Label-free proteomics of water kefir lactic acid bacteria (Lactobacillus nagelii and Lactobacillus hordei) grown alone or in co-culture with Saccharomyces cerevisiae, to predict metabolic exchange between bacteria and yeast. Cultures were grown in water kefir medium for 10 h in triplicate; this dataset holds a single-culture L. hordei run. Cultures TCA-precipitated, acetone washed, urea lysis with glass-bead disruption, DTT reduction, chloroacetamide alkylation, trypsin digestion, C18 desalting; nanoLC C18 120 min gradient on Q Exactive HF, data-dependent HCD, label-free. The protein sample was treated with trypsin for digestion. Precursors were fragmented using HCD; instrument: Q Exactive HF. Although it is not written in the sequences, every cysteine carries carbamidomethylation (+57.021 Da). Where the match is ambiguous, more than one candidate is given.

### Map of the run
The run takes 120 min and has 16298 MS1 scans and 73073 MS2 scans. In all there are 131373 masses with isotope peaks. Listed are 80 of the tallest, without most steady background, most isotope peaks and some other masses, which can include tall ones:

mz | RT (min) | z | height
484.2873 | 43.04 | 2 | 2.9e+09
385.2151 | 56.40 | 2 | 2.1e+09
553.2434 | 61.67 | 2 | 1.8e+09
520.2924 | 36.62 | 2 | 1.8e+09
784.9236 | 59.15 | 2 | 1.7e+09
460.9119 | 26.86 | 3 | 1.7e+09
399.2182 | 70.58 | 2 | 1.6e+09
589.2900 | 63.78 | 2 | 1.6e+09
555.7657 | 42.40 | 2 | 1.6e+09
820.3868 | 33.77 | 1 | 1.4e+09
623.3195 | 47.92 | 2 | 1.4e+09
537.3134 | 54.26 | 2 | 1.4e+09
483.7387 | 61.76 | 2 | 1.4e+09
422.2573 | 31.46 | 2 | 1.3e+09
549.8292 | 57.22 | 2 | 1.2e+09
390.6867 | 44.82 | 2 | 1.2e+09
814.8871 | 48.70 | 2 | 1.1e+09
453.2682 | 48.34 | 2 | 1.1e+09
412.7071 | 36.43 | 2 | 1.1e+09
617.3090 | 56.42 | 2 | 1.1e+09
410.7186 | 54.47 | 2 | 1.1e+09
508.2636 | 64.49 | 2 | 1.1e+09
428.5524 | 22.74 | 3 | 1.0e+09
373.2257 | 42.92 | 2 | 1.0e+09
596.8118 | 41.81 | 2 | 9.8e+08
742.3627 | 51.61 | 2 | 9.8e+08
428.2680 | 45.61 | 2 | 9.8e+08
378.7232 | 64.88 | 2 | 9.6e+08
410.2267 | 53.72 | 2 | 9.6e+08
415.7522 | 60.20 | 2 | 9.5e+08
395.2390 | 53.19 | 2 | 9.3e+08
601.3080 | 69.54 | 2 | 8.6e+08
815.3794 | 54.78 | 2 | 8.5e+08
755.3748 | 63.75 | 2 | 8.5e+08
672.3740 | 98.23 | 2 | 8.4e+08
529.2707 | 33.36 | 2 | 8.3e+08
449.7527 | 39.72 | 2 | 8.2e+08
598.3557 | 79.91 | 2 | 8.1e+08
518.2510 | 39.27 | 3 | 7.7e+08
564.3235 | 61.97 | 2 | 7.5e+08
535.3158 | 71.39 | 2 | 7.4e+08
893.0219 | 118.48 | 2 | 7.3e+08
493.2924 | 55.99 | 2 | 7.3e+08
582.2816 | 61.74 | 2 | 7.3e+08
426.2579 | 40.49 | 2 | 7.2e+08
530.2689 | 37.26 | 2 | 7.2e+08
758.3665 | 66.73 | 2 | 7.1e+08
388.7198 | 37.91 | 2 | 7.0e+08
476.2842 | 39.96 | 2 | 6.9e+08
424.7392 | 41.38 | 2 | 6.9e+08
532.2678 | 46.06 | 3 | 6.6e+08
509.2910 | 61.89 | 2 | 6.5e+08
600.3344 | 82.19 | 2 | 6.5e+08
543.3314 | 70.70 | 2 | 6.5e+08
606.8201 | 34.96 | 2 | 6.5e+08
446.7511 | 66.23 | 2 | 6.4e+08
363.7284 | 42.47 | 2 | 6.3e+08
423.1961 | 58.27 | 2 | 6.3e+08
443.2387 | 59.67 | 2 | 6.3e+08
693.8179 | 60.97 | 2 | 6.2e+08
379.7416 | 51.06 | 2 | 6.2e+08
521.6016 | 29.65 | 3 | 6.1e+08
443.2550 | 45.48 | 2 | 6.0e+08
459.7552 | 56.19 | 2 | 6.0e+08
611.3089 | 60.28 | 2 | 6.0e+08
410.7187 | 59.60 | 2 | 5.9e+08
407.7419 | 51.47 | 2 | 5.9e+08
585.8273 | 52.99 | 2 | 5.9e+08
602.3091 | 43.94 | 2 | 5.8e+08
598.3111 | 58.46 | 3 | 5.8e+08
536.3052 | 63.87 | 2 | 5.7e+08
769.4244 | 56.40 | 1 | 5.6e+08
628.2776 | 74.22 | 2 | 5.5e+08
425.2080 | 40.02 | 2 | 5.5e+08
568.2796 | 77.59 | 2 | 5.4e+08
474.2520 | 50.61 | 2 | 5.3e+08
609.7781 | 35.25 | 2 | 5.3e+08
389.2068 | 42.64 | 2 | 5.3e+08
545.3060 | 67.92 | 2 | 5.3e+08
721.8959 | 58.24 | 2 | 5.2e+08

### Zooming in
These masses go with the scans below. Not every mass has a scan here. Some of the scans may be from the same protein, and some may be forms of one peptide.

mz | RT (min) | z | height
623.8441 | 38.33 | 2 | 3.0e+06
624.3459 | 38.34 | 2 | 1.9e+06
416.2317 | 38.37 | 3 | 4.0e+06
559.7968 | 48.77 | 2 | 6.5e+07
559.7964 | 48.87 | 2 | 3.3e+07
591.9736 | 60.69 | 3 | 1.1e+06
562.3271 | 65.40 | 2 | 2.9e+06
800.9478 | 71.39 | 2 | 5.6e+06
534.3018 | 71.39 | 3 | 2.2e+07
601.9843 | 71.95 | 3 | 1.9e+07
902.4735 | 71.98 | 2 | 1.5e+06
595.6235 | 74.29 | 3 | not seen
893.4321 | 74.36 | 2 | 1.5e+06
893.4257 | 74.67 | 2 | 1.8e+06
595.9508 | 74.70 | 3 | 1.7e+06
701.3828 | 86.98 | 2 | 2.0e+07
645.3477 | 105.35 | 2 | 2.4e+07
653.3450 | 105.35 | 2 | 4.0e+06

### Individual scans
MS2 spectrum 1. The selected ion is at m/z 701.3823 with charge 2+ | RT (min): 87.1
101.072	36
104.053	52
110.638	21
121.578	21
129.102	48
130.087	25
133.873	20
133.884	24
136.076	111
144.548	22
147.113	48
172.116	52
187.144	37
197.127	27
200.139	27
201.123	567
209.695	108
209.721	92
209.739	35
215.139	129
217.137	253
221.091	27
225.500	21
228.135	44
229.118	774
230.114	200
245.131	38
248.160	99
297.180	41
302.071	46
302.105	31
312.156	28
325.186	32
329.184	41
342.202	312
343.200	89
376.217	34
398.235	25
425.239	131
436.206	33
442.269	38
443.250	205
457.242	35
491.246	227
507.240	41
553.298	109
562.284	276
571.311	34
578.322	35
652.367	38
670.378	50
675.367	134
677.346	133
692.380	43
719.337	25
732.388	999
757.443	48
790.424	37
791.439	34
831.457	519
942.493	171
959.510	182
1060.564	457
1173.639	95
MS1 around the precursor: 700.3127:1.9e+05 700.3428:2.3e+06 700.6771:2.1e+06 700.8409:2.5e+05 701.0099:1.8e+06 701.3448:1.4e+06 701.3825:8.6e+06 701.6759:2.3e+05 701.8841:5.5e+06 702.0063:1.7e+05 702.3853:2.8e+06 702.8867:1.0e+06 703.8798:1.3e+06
What each peak is:
101.072,imm. Q
129.102,y(1)-H2O
130.087,y(1)-NH3
147.113,y(1)
187.144,internal LT-CO
197.127,internal LT-H2O
200.139,internal QV-CO
201.123,a(2)
215.139,internal LT
228.135,internal QV
229.118,b(2)
230.114,internal TQ
248.160,y(2)
325.186,internal LTQ-H2O
329.184,y(6)-H2O++
342.202,b(3)
343.200,internal LTQ
376.217,y(3)
425.239,b(4)-H2O
442.269,internal LTQV
443.250,b(4)
491.246,y(4)
553.298,b(5)-H2O
562.284,y(5)
571.311,b(5)
578.322,y(11)-H2O++
652.367,b(6)-H2O
670.378,b(6)
675.367,y(6)
692.380,parent-H2O++
732.388,y(7)
831.457,y(8)
942.493,y(9)-NH3
959.510,y(9)
1060.564,y(10)
1173.639,y(11)
Suggested sequence: DLLTQVGLADQTK
Match confidence: 99%
Alternative assignments: -
Source protein: ABC transporter ATP-binding protein (BSQ49_00855, A0A3S6QRM8, Liquorilactobacillus hordei)

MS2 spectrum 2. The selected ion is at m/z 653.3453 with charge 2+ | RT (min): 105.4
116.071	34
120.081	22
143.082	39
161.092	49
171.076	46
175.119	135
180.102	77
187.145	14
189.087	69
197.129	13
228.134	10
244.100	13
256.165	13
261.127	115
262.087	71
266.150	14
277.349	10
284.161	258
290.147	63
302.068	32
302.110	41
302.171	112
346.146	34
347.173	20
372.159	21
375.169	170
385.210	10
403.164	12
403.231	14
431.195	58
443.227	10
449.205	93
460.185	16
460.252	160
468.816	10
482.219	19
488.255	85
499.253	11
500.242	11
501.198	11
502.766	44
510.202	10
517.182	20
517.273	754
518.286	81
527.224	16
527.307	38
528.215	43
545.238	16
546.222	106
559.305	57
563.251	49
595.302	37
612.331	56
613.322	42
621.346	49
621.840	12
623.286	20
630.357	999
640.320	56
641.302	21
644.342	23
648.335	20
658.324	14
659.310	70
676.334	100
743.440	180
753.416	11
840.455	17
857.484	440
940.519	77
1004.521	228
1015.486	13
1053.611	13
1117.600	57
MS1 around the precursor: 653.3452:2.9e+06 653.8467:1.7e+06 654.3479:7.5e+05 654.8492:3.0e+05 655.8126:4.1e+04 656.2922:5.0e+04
What each peak is:
161.092,a(2)
171.076,b(2)-H2O
175.119,y(1)
189.087,b(2)
228.134,internal NI
261.127,internal LM(ox)
262.087,internal M(ox)N
284.161,b(3)-H2O
290.147,y(2)
302.171,b(3)
375.169,internal LM(ox)N
385.210,b(4)-CH4SO
403.231,y(3)
431.195,b(4)-H2O
443.227,y(4)-NH3
449.205,b(4)
460.252,y(4)
488.255,internal LM(ox)NI
499.253,b(5)-CH4SO
500.242,y(5)-NH3
502.766,y(9)++
517.273,y(5)
527.307,y(10)-CH4SO++
545.238,b(5)-H2O
546.222,b(5)-NH3
559.305,y(10)++
563.251,b(5)
612.331,b(6)-CH4SO
621.346,parent-CH4SO++
630.357,y(6)
644.342,parent-H2O++
648.335,a(6)
658.324,b(6)-H2O
659.310,b(6)-NH3
676.334,b(6)
743.440,y(7)
840.455,y(8)-NH3
857.484,y(8)
940.519,y(9)-CH4SO
1004.521,y(9)
1053.611,y(10)-CH4SO
1117.600,y(10)
Suggested sequence: STLM(ox)NIIGGLDR
Match confidence: 99%
Alternative assignments: -
Source protein: ABC transporter ATP-binding protein (BSQ49_00855, A0A3S6QRM8, Liquorilactobacillus hordei)

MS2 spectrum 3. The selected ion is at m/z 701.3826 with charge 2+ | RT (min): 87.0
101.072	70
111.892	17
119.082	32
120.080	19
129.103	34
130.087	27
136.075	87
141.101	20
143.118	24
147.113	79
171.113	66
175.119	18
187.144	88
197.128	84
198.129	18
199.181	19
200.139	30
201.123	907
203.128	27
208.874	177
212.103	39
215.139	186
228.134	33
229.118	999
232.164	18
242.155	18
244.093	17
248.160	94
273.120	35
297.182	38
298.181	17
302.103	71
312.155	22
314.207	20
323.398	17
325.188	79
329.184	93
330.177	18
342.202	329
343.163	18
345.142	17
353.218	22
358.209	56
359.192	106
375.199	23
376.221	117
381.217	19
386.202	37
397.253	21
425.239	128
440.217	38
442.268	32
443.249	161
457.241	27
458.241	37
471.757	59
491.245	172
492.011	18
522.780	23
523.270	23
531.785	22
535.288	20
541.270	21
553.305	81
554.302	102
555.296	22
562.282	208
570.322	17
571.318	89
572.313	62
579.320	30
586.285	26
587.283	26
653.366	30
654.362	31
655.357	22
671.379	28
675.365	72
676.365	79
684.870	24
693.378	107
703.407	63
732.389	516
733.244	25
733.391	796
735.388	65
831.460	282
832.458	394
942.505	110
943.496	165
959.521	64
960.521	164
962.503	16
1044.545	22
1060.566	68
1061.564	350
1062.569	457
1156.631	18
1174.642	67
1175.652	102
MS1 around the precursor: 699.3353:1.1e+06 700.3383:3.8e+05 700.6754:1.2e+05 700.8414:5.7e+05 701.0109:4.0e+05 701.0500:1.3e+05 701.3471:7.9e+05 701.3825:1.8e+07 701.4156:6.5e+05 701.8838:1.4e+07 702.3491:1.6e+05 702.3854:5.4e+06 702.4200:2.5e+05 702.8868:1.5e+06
Same precursor as scan 1 and at about the same time. Shared peaks include that scan's y(3), y(4), y(5), y(6), y(7), y(8), y(9) and y(10).
What each peak is:
101.072,imm. Q
129.103,y(1)-H2O
130.087,y(1)-NH3
143.118,internal GL-CO
147.113,y(1)
171.113,internal GL
187.144,internal LT-CO
197.128,internal LT-H2O
200.139,internal QV-CO
201.123,a(2)
215.139,internal LT
228.134,internal QV
229.118,b(2)
244.093,internal DQ
248.160,y(2)
314.207,a(3)
329.184,y(6)-H2O++
342.202,b(3)
345.142,internal DQT
358.209,y(3)-H2O
359.192,y(3)-NH3
376.221,y(3)
386.202,internal TQVG
425.239,b(4)-H2O
442.268,internal LTQV
443.249,b(4)
471.757,y(9)-NH3++
491.245,y(4)
553.305,b(5)-H2O
562.282,y(5)
571.318,b(5)
675.365,y(6)
732.389,y(7)
831.460,y(8)
959.521,y(9)
1060.566,y(10)
1156.631,y(11)-NH3
Suggested sequence: DLLTQVGLADQTK
Match confidence: 99%
Alternative assignments: -
Source protein: ABC transporter ATP-binding protein (BSQ49_00855, A0A3S6QRM8, Liquorilactobacillus hordei)

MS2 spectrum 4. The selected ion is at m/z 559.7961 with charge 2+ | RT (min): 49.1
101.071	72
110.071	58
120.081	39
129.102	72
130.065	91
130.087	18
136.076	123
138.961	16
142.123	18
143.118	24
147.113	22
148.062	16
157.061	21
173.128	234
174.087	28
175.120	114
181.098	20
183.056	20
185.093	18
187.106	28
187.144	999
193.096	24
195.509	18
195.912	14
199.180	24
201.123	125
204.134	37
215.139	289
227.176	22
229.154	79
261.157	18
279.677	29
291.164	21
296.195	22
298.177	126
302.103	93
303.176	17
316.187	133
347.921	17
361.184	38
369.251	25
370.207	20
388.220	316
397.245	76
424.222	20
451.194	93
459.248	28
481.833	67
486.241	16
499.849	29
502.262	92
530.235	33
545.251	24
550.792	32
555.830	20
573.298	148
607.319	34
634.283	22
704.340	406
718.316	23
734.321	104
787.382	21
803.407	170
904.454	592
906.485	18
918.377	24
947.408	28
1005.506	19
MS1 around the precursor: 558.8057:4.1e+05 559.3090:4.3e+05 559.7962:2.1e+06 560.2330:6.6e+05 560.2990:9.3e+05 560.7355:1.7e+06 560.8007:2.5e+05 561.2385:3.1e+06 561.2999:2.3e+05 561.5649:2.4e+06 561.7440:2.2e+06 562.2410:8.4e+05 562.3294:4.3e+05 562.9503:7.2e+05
What each peak is:
129.102,y(1)-H2O
130.087,y(1)-NH3
147.113,y(1)
173.128,internal TV-CO
185.093,internal PS
187.106,y(2)-NH3
187.144,a(2)
201.123,internal TV
204.134,y(2)
215.139,b(2)
291.164,y(3)
298.177,b(3)-H2O
316.187,b(3)
370.207,y(4)-H2O
388.220,y(4)
397.245,b(4)-H2O
502.262,y(5)
550.792,parent-H2O++
573.298,y(6)
704.340,y(7)
803.407,y(8)
904.454,y(9)
Suggested sequence: TITVMANPSGK
Match confidence: 99%
Alternative assignments: -
Source protein: ABC transporter ATP-binding protein (BSQ49_00855, A0A3S6QRM8, Liquorilactobacillus hordei)

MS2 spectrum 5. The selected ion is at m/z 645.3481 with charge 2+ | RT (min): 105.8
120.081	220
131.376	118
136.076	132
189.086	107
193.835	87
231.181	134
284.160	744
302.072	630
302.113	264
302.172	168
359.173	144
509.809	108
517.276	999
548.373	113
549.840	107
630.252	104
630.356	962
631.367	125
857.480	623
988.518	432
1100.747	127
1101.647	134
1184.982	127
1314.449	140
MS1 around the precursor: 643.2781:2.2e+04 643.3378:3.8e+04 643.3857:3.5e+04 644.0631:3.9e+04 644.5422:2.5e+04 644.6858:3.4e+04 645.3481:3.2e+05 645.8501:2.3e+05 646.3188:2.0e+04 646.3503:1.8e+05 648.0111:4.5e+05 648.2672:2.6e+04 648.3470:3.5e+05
Against scan 2, the neutral mass is about 15.99 Da lighter. Recurring here: scan 2's b(2), b(3), y(5), y(6) and y(8). Moved by the same mass: scan 2's y(9) to 988.518.
What each peak is:
189.086,b(2)
284.160,b(3)-H2O
302.172,b(3)
359.173,internal LMN
517.276,y(5)
630.356,y(6)
857.480,y(8)
988.518,y(9)
Suggested sequence: STLMNIIGGLDR
Match confidence: 90%
Alternative assignments: -
Source protein: ABC transporter ATP-binding protein (BSQ49_00855, A0A3S6QRM8, Liquorilactobacillus hordei)

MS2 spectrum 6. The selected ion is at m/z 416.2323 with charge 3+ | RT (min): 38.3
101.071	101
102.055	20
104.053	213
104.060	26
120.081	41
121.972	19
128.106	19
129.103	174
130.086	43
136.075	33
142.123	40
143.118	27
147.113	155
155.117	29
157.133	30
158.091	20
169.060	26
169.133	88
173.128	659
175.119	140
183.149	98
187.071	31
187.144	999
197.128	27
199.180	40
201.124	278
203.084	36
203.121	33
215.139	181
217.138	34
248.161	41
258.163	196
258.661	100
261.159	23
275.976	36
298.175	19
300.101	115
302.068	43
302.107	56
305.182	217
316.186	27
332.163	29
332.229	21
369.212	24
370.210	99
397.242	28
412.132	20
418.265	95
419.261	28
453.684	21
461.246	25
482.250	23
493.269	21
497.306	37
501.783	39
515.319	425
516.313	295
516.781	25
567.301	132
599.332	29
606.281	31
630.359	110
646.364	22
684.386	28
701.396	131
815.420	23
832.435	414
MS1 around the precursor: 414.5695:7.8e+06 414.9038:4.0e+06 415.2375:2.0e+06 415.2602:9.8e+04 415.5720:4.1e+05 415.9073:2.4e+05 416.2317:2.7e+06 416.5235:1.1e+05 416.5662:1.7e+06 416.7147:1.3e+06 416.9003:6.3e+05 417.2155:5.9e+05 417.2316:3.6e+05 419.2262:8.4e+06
Against scan 4, this peptide measures about 128.10 Da heavier. Shared peaks include scan 4's b(2), b(3) and y(1). Shifted by that mass: that scan's y(2) to 332.229 (y(3) here), y(3) to 419.261 (y(4) here), y(4) to 516.313 (y(5) here), y(5) to 630.359 (y(6) here), y(6) to 701.396 (y(7) here).
What each peak is:
104.053,imm. M
129.103,y(1)-H2O
130.086,y(1)-NH3
147.113,y(1)
173.128,internal TV-CO
187.144,a(2)
197.128,b(2)-H2O
201.124,internal TV
203.084,internal MA
215.139,b(2)
258.661,y(5)++
298.175,b(3)-H2O
316.186,b(3)
332.163,internal TVM
332.229,y(3)
370.210,internal PSGK
397.242,b(4)-H2O
419.261,y(4)
516.313,y(5)
516.781,y(10)++
630.359,y(6)
701.396,y(7)
832.435,y(8)
Suggested sequence: TITVMANPSGKK
Match confidence: 99%
Alternative assignments: -
Source protein: ABC transporter ATP-binding protein (BSQ49_00855, A0A3S6QRM8, Liquorilactobacillus hordei)
Probable second peptide in the scan: EGMPIGTK, 2+, precursor 416.71. Ions: b(2) 187.071, y(2) 248.161, y(3) 305.182, y(4) 418.265, y(5) 515.319, y(6) 646.364

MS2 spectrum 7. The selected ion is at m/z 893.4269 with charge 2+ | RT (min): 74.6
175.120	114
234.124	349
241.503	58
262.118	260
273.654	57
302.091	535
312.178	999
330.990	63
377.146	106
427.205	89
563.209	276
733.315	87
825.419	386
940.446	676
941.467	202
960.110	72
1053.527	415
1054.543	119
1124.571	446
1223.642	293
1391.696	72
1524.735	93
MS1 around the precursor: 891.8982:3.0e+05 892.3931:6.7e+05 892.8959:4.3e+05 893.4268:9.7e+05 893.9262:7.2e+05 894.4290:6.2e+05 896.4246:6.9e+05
What each peak is:
175.120,y(1)
234.124,a(2)
262.118,b(2)
312.178,y(2)
377.146,b(3)
427.205,y(3)
563.209,b(5)
733.315,b(7)
825.419,y(7)
940.446,y(8)
1053.527,y(9)
1124.571,y(10)
1223.642,y(11)
1391.696,y(13)-H2O
1524.735,y(14)
Suggested sequence: NFDGEVALN(deam)GEVLDHR
Match confidence: 99%
Alternative assignments: -
Source protein: ABC transporter ATP-binding protein (BSQ49_00855, A0A3S6QRM8, Liquorilactobacillus hordei)

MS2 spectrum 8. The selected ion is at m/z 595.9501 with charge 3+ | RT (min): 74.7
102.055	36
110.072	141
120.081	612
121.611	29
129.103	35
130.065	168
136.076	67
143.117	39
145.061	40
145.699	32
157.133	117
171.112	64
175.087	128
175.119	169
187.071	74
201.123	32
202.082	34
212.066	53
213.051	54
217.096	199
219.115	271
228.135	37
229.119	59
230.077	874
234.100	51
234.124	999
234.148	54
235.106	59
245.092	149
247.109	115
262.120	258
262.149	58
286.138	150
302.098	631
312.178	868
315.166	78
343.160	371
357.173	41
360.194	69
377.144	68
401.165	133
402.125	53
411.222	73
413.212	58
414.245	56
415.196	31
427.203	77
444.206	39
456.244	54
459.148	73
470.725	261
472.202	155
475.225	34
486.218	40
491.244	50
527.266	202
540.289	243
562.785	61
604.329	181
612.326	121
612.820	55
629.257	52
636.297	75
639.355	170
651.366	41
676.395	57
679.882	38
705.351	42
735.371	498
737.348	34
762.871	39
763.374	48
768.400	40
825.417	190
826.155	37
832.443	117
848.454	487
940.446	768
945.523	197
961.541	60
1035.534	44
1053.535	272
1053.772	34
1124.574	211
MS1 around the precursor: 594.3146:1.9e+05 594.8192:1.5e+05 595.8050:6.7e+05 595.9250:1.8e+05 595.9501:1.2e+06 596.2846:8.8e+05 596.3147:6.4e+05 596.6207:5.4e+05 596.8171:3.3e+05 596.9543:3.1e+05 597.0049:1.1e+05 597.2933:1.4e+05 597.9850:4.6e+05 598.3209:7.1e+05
Same neutral mass as scan 7, in a different charge state and at about the same time. The peaks in common include that scan's b(3), y(1), y(2), y(3), y(7), y(8), y(9) and y(10).
What each peak is:
102.055,imm. E
110.072,imm. H
120.081,imm. F
143.117,internal VA-CO
171.112,internal VA
175.119,y(1)
187.071,internal GE
201.123,internal EV-CO
229.119,internal EV
234.124,a(2)
245.092,b(2)-NH3
262.120,b(2)
286.138,internal GEV
302.098,internal DGE
312.178,y(2)
377.144,b(3)
401.165,internal DGEV
413.212,y(7)++
427.203,y(3)
470.725,y(8)++
527.266,y(9)++
540.289,y(4)
562.785,y(10)++
612.326,y(11)++
639.355,y(5)
705.351,y(13)++
762.871,y(14)++
763.374,y(14)++ isotope
768.400,y(6)
825.417,y(7)
940.446,y(8)
1035.534,y(9)-H2O
1053.535,y(9)
1124.574,y(10)
Suggested sequence: NFDGEVALN(deam)GEVLDHR
Match confidence: 99%
Alternative assignments: -
Source protein: ABC transporter ATP-binding protein (BSQ49_00855, A0A3S6QRM8, Liquorilactobacillus hordei)

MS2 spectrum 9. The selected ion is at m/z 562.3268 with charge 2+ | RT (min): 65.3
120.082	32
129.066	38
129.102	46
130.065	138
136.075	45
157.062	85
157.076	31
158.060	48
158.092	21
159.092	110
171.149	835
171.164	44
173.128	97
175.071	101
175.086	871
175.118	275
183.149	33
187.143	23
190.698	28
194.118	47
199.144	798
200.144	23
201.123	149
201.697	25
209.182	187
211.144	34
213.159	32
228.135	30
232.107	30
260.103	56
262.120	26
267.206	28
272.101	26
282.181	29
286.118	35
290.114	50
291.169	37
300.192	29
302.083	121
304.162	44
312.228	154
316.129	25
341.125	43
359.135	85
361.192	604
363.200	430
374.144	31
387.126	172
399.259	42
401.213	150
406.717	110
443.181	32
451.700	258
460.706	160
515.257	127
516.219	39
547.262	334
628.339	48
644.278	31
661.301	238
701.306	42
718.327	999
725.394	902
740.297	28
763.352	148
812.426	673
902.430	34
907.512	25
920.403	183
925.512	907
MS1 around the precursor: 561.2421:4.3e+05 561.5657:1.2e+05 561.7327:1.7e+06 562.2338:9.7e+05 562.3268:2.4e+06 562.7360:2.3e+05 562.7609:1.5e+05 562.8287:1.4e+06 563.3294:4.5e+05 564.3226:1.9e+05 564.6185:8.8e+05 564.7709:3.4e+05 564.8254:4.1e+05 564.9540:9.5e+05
What each peak is:
158.092,y(1)-NH3
171.149,a(2)
173.128,internal LS-CO
175.118,y(1)
183.149,internal PL-CO
199.144,b(2)
201.123,internal LS
211.144,internal PL
213.159,internal VL
228.135,internal LN
282.181,internal VLS-H2O
300.192,internal VLS
304.162,y(2)
312.228,b(3)
363.200,y(6)++
399.259,b(4)
401.213,y(3)
406.717,y(7)++
515.257,y(4)
628.339,y(5)
725.394,y(6)
812.426,y(7)
925.512,y(8)
Suggested sequence: VVLSPLNPER
Match confidence: 99%
Alternative assignments: -
Source protein: Uncharacterized protein (BSQ49_04715, A0A3S6QNM3, Liquorilactobacillus hordei)

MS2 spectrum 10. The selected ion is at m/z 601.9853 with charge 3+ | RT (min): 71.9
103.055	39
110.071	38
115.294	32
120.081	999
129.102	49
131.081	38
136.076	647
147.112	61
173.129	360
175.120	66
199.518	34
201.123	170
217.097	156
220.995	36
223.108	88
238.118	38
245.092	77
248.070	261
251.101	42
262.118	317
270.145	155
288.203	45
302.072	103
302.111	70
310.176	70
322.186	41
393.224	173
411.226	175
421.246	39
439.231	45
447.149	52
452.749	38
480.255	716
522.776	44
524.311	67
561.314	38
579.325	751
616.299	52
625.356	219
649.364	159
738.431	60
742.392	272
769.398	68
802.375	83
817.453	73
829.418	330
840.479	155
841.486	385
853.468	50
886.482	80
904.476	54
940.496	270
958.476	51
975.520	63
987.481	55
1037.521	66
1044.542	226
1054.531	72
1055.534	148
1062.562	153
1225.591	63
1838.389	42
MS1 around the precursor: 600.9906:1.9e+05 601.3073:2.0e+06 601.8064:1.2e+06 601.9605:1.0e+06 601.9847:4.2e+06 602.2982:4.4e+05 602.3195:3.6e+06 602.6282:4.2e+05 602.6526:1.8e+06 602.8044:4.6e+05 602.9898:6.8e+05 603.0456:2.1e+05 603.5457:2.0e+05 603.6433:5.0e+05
What each peak is:
110.071,imm. H
120.081,imm. F
136.076,imm. Y
175.120,y(1)
223.108,internal SY-CO
251.101,internal SY
322.186,y(2)
393.224,y(3)
439.231,b(4)
452.749,b(9)++
480.255,y(4)
522.776,b(11)-H2O++
561.314,y(5)-H2O
579.325,y(5)
649.364,b(6)
742.392,y(6)
817.453,b(8)
829.418,y(7)
886.482,b(9)-H2O
904.476,b(9)
975.520,b(10)
987.481,y(9)
1044.542,b(11)-H2O
1062.562,b(11)
Suggested sequence: ITSHPLPASASYVSAFR
Match confidence: 99%
Alternative assignments: -
Source protein: ABC transporter ATP-binding protein (BSQ49_00855, A0A3S6QRM8, Liquorilactobacillus hordei)
Probable second peptide in the scan: FNSDITLTYK, 2+, precursor 601.31. Ions: y(1) 147.112, b(2) 262.118, y(2) 310.176, y(3) 411.226, y(5) 625.356, y(7) 853.468, y(8) 940.496

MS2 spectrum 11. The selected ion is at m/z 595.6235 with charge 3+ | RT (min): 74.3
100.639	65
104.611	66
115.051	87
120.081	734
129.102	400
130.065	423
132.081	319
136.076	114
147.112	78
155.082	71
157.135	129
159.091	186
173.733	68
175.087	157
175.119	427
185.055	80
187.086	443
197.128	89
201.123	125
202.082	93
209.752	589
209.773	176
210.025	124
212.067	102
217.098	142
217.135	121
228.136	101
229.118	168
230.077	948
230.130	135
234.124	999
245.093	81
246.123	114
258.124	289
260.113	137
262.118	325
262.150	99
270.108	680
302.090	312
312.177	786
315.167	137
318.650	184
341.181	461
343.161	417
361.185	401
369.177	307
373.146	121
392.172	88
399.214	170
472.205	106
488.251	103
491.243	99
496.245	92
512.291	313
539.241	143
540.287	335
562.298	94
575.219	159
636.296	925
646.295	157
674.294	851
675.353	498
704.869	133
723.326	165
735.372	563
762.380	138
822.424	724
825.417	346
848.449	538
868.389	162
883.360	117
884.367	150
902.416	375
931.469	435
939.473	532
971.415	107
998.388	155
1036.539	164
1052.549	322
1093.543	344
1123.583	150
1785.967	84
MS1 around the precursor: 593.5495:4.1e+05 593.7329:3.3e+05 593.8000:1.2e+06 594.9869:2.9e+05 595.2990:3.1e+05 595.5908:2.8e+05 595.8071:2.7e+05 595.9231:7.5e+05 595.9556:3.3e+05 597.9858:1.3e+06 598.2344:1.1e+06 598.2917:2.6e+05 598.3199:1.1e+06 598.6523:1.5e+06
Compared with scan 8, this peptide measures about 0.98 Da lighter. Recurring here: that scan's b(2), y(1), y(2), y(4) and y(7). Shifted by that mass, divided by the ion's charge: scan 8's y(8) to 939.473, y(9) to 1052.549, y(10) to 1123.583, y(10)++ to 562.298, y(13)++ to 704.869.
What each peak is:
120.081,imm. F
175.119,y(1)
234.124,a(2)
245.093,b(2)-NH3
262.118,b(2)
312.177,y(2)
540.287,y(4)
562.298,y(10)++
704.869,y(13)++
762.380,y(14)++
825.417,y(7)
939.473,y(8)
1052.549,y(9)
1123.583,y(10)
Suggested sequence: NFDGEVALNGEVLDHR
Match confidence: 99%
Alternative assignments: -
Source protein: ABC transporter ATP-binding protein (BSQ49_00855, A0A3S6QRM8, Liquorilactobacillus hordei)
Probable second peptide in the scan: DRMDGVIDCSPFGCR, 3+, precursor 595.59. Ions: y(3) 392.172, y(4) 539.241, y(5) 636.296, b(6) 674.294, y(6) 723.326, y(7) 883.360, y(8) 998.388

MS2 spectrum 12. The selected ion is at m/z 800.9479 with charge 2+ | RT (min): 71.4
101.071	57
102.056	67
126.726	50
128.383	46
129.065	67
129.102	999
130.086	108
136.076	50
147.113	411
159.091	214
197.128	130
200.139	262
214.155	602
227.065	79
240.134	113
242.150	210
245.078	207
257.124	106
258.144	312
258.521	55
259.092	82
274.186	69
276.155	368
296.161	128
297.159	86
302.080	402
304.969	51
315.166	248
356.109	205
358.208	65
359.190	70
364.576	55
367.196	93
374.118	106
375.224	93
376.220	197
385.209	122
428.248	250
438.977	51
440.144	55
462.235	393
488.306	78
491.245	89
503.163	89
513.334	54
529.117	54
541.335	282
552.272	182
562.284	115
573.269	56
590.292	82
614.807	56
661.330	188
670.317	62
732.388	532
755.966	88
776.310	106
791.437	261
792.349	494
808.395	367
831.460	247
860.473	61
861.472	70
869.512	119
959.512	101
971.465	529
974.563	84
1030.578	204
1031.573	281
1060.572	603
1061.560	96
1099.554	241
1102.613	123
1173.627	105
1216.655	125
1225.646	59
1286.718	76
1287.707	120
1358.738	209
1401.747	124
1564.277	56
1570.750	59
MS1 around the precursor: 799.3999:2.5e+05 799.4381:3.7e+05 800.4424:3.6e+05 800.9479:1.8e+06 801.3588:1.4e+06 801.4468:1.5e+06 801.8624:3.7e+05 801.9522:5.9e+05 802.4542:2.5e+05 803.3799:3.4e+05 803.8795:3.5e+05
Compared with scan 3, this peptide measures about 199.13 Da heavier. Recurring here: that scan's y(1), y(3), y(4), y(5), y(7), y(8), y(9) and y(10). Moved by the same mass: that scan's b(2) to 428.248 (b(4) here), b(3) to 541.335 (b(5) here).
What each peak is:
101.071,imm. Q
129.102,y(1)-H2O
130.086,y(1)-NH3
147.113,y(1)
200.139,b(2)
242.150,internal GLA
297.159,b(3)-H2O
315.166,b(3)
358.208,y(3)-H2O
359.190,y(3)-NH3
376.220,y(3)
428.248,b(4)
491.245,y(4)
541.335,b(5)
562.284,y(5)
732.388,y(7)
831.460,y(8)
869.512,b(8)
959.512,y(9)
1060.572,y(10)
1173.627,y(11)
1286.718,y(12)
1401.747,y(13)
Suggested sequence: AKDLLTQVGLADQTK
Match confidence: 99%
Alternative assignments: -
Source protein: ABC transporter ATP-binding protein (BSQ49_00855, A0A3S6QRM8, Liquorilactobacillus hordei)
Probable second peptide in the scan: EDEEKYFAQWEK, 2+, precursor 801.36. Ions: b(2) 245.078, y(2) 276.155, b(3) 374.118, y(3) 462.235, b(4) 503.163, y(4) 590.292, y(5) 661.330, y(6) 808.395, y(7) 971.465, y(8) 1099.554

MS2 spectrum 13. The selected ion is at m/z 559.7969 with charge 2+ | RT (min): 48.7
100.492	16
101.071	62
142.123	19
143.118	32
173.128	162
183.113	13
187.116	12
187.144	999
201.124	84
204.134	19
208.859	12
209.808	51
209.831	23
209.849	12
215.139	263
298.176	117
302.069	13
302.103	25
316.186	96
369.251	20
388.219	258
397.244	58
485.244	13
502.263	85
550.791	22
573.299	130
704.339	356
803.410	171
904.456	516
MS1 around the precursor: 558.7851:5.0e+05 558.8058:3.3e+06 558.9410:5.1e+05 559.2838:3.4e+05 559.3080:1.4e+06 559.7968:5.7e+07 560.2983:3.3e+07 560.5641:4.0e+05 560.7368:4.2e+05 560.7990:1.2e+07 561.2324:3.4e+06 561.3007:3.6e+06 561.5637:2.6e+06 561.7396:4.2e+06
Same precursor as scan 4 and at about the same time. Shared peaks include scan 4's b(3), y(2), y(4), y(5), y(6), y(7), y(8) and y(9).
What each peak is:
173.128,internal TV-CO
183.113,internal TV-H2O
187.144,a(2)
201.124,internal TV
204.134,y(2)
215.139,b(2)
298.176,b(3)-H2O
316.186,b(3)
388.219,y(4)
397.244,b(4)-H2O
502.263,y(5)
550.791,parent-H2O++
573.299,y(6)
704.339,y(7)
803.410,y(8)
904.456,y(9)
Suggested sequence: TITVMANPSGK
Match confidence: 99%
Alternative assignments: -
Source protein: ABC transporter ATP-binding protein (BSQ49_00855, A0A3S6QRM8, Liquorilactobacillus hordei)

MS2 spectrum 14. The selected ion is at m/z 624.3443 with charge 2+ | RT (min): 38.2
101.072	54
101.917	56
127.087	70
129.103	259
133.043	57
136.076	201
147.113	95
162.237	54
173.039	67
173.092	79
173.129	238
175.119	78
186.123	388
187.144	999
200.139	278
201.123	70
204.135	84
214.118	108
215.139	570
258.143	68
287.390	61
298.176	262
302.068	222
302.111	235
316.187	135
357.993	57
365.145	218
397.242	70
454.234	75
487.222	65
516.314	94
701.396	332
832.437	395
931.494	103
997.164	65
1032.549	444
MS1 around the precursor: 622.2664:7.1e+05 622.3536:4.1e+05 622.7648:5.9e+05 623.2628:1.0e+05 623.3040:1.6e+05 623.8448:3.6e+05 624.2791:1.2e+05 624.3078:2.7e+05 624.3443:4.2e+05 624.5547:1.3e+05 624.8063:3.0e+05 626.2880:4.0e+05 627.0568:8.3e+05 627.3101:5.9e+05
What each peak is:
129.103,y(1)-H2O
147.113,y(1)
173.129,internal TV-CO
186.123,internal GK
187.144,a(2)
201.123,internal TV
215.139,b(2)
298.176,b(3)-H2O
316.187,b(3)
397.242,b(4)-H2O
516.314,y(5)
701.396,y(7)
832.437,y(8)
931.494,y(9)
1032.549,y(10)
Suggested sequence: TITVMANPSGKK selected as M+1
Match confidence: 99%
Alternative assignments: -
Source protein: ABC transporter ATP-binding protein (BSQ49_00855, A0A3S6QRM8, Liquorilactobacillus hordei)

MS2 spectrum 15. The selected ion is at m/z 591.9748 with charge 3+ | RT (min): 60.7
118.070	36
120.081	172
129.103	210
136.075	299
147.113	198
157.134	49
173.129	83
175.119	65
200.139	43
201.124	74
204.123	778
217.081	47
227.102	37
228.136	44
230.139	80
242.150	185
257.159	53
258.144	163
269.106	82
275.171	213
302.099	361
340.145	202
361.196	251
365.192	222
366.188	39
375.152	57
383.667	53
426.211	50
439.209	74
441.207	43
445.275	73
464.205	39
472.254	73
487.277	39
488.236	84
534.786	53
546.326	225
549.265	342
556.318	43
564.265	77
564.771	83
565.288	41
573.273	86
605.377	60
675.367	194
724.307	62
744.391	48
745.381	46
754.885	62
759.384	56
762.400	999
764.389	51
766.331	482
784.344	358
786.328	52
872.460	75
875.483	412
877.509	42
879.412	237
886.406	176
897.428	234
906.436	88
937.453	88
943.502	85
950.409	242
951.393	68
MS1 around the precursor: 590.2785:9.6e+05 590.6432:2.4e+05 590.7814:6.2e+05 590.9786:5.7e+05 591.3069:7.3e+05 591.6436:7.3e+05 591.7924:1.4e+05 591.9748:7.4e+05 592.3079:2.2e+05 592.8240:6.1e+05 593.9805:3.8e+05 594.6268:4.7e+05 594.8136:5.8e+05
What each peak is:
129.103,y(1)-H2O
147.113,y(1)
173.129,internal SI-CO
201.124,internal SI
217.081,internal SE
242.150,internal IQ
257.159,y(2)-H2O
258.144,y(2)-NH3
269.106,b(2)
275.171,y(2)
340.145,b(3)
375.152,internal SETG
383.667,b(8)-H2O++
439.209,b(4)
445.275,y(4)
546.326,y(5)
549.265,b(11)++
675.367,y(6)
744.391,y(7)-H2O
745.381,y(7)-NH3
762.400,y(7)
766.331,b(8)-H2O
784.344,b(8)
875.483,y(8)
879.412,b(9)-H2O
897.428,b(9)
Suggested sequence: MHAVNSGSIISETGIQK selected as M+2
Match confidence: 99%
Alternative assignments: -
Source protein: Uncharacterized protein (BSQ49_04715, A0A3S6QNM3, Liquorilactobacillus hordei)

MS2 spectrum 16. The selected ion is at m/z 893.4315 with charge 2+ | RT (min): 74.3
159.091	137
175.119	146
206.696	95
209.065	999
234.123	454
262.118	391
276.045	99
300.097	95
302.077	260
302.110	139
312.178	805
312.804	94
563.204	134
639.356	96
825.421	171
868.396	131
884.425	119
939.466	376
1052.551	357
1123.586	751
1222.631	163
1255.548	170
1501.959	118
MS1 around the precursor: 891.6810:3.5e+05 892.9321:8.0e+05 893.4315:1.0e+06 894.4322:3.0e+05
What each peak is:
175.119,y(1)
234.123,a(2)
262.118,b(2)
312.178,y(2)
563.204,b(5)
639.356,y(5)
825.421,y(7)
884.425,parent-NH3++
939.466,y(8)
1052.551,y(9)
1123.586,y(10)
Suggested sequence: NFDGEVALNGEVLDHR selected as M+1
Match confidence: 99%
Alternative assignments: -
Source protein: ABC transporter ATP-binding protein (BSQ49_00855, A0A3S6QRM8, Liquorilactobacillus hordei)

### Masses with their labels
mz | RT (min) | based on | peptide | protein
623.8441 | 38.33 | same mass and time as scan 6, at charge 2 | TITVMANPSGKK | ABC transporter ATP-binding protein (A0A3S6QRM8)
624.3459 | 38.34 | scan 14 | TITVMANPSGKK selected as M+1 | ABC transporter ATP-binding protein (A0A3S6QRM8)
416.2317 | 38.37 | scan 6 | TITVMANPSGKK | ABC transporter ATP-binding protein (A0A3S6QRM8)
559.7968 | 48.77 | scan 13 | TITVMANPSGK | ABC transporter ATP-binding protein (A0A3S6QRM8)
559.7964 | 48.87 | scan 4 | TITVMANPSGK | ABC transporter ATP-binding protein (A0A3S6QRM8)
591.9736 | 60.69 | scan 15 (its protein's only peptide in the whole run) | MHAVNSGSIISETGIQK selected as M+2 | Uncharacterized protein (A0A3S6QNM3) (rests on one peptide)
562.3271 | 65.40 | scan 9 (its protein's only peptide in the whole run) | VVLSPLNPER | Uncharacterized protein (A0A3S6QNM3) (rests on one peptide)
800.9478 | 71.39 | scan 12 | AKDLLTQVGLADQTK | ABC transporter ATP-binding protein (A0A3S6QRM8)
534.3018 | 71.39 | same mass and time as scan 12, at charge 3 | AKDLLTQVGLADQTK | ABC transporter ATP-binding protein (A0A3S6QRM8)
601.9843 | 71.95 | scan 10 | ITSHPLPASASYVSAFR | ABC transporter ATP-binding protein (A0A3S6QRM8)
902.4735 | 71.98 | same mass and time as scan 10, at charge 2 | ITSHPLPASASYVSAFR | ABC transporter ATP-binding protein (A0A3S6QRM8)
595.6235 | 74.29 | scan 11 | NFDGEVALNGEVLDHR | ABC transporter ATP-binding protein (A0A3S6QRM8)
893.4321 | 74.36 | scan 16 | NFDGEVALNGEVLDHR selected as M+1 | ABC transporter ATP-binding protein (A0A3S6QRM8)
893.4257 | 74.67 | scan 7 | NFDGEVALN(deam)GEVLDHR | ABC transporter ATP-binding protein (A0A3S6QRM8)
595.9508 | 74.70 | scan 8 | NFDGEVALN(deam)GEVLDHR | ABC transporter ATP-binding protein (A0A3S6QRM8)
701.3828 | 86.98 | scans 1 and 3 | DLLTQVGLADQTK | ABC transporter ATP-binding protein (A0A3S6QRM8)
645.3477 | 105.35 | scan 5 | STLMNIIGGLDR | ABC transporter ATP-binding protein (A0A3S6QRM8)
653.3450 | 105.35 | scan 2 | STLM(ox)NIIGGLDR | ABC transporter ATP-binding protein (A0A3S6QRM8)

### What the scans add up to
- Scans 1, 2, 3, 4, 5, 6, 7, 8, 10, 11, 12, 13, 14 and 16: 7 peptides of ABC transporter ATP-binding protein (BSQ49_00855, A0A3S6QRM8, Liquorilactobacillus hordei). These scans cover residues 47-74, 124-138, 239-255 and 304-315 of its 663 residues.
- Scans 9 and 15: 2 peptides of Uncharacterized protein (BSQ49_04715, A0A3S6QNM3, Liquorilactobacillus hordei). These scans cover residues 151-167 and 184-193 of its 301 residues.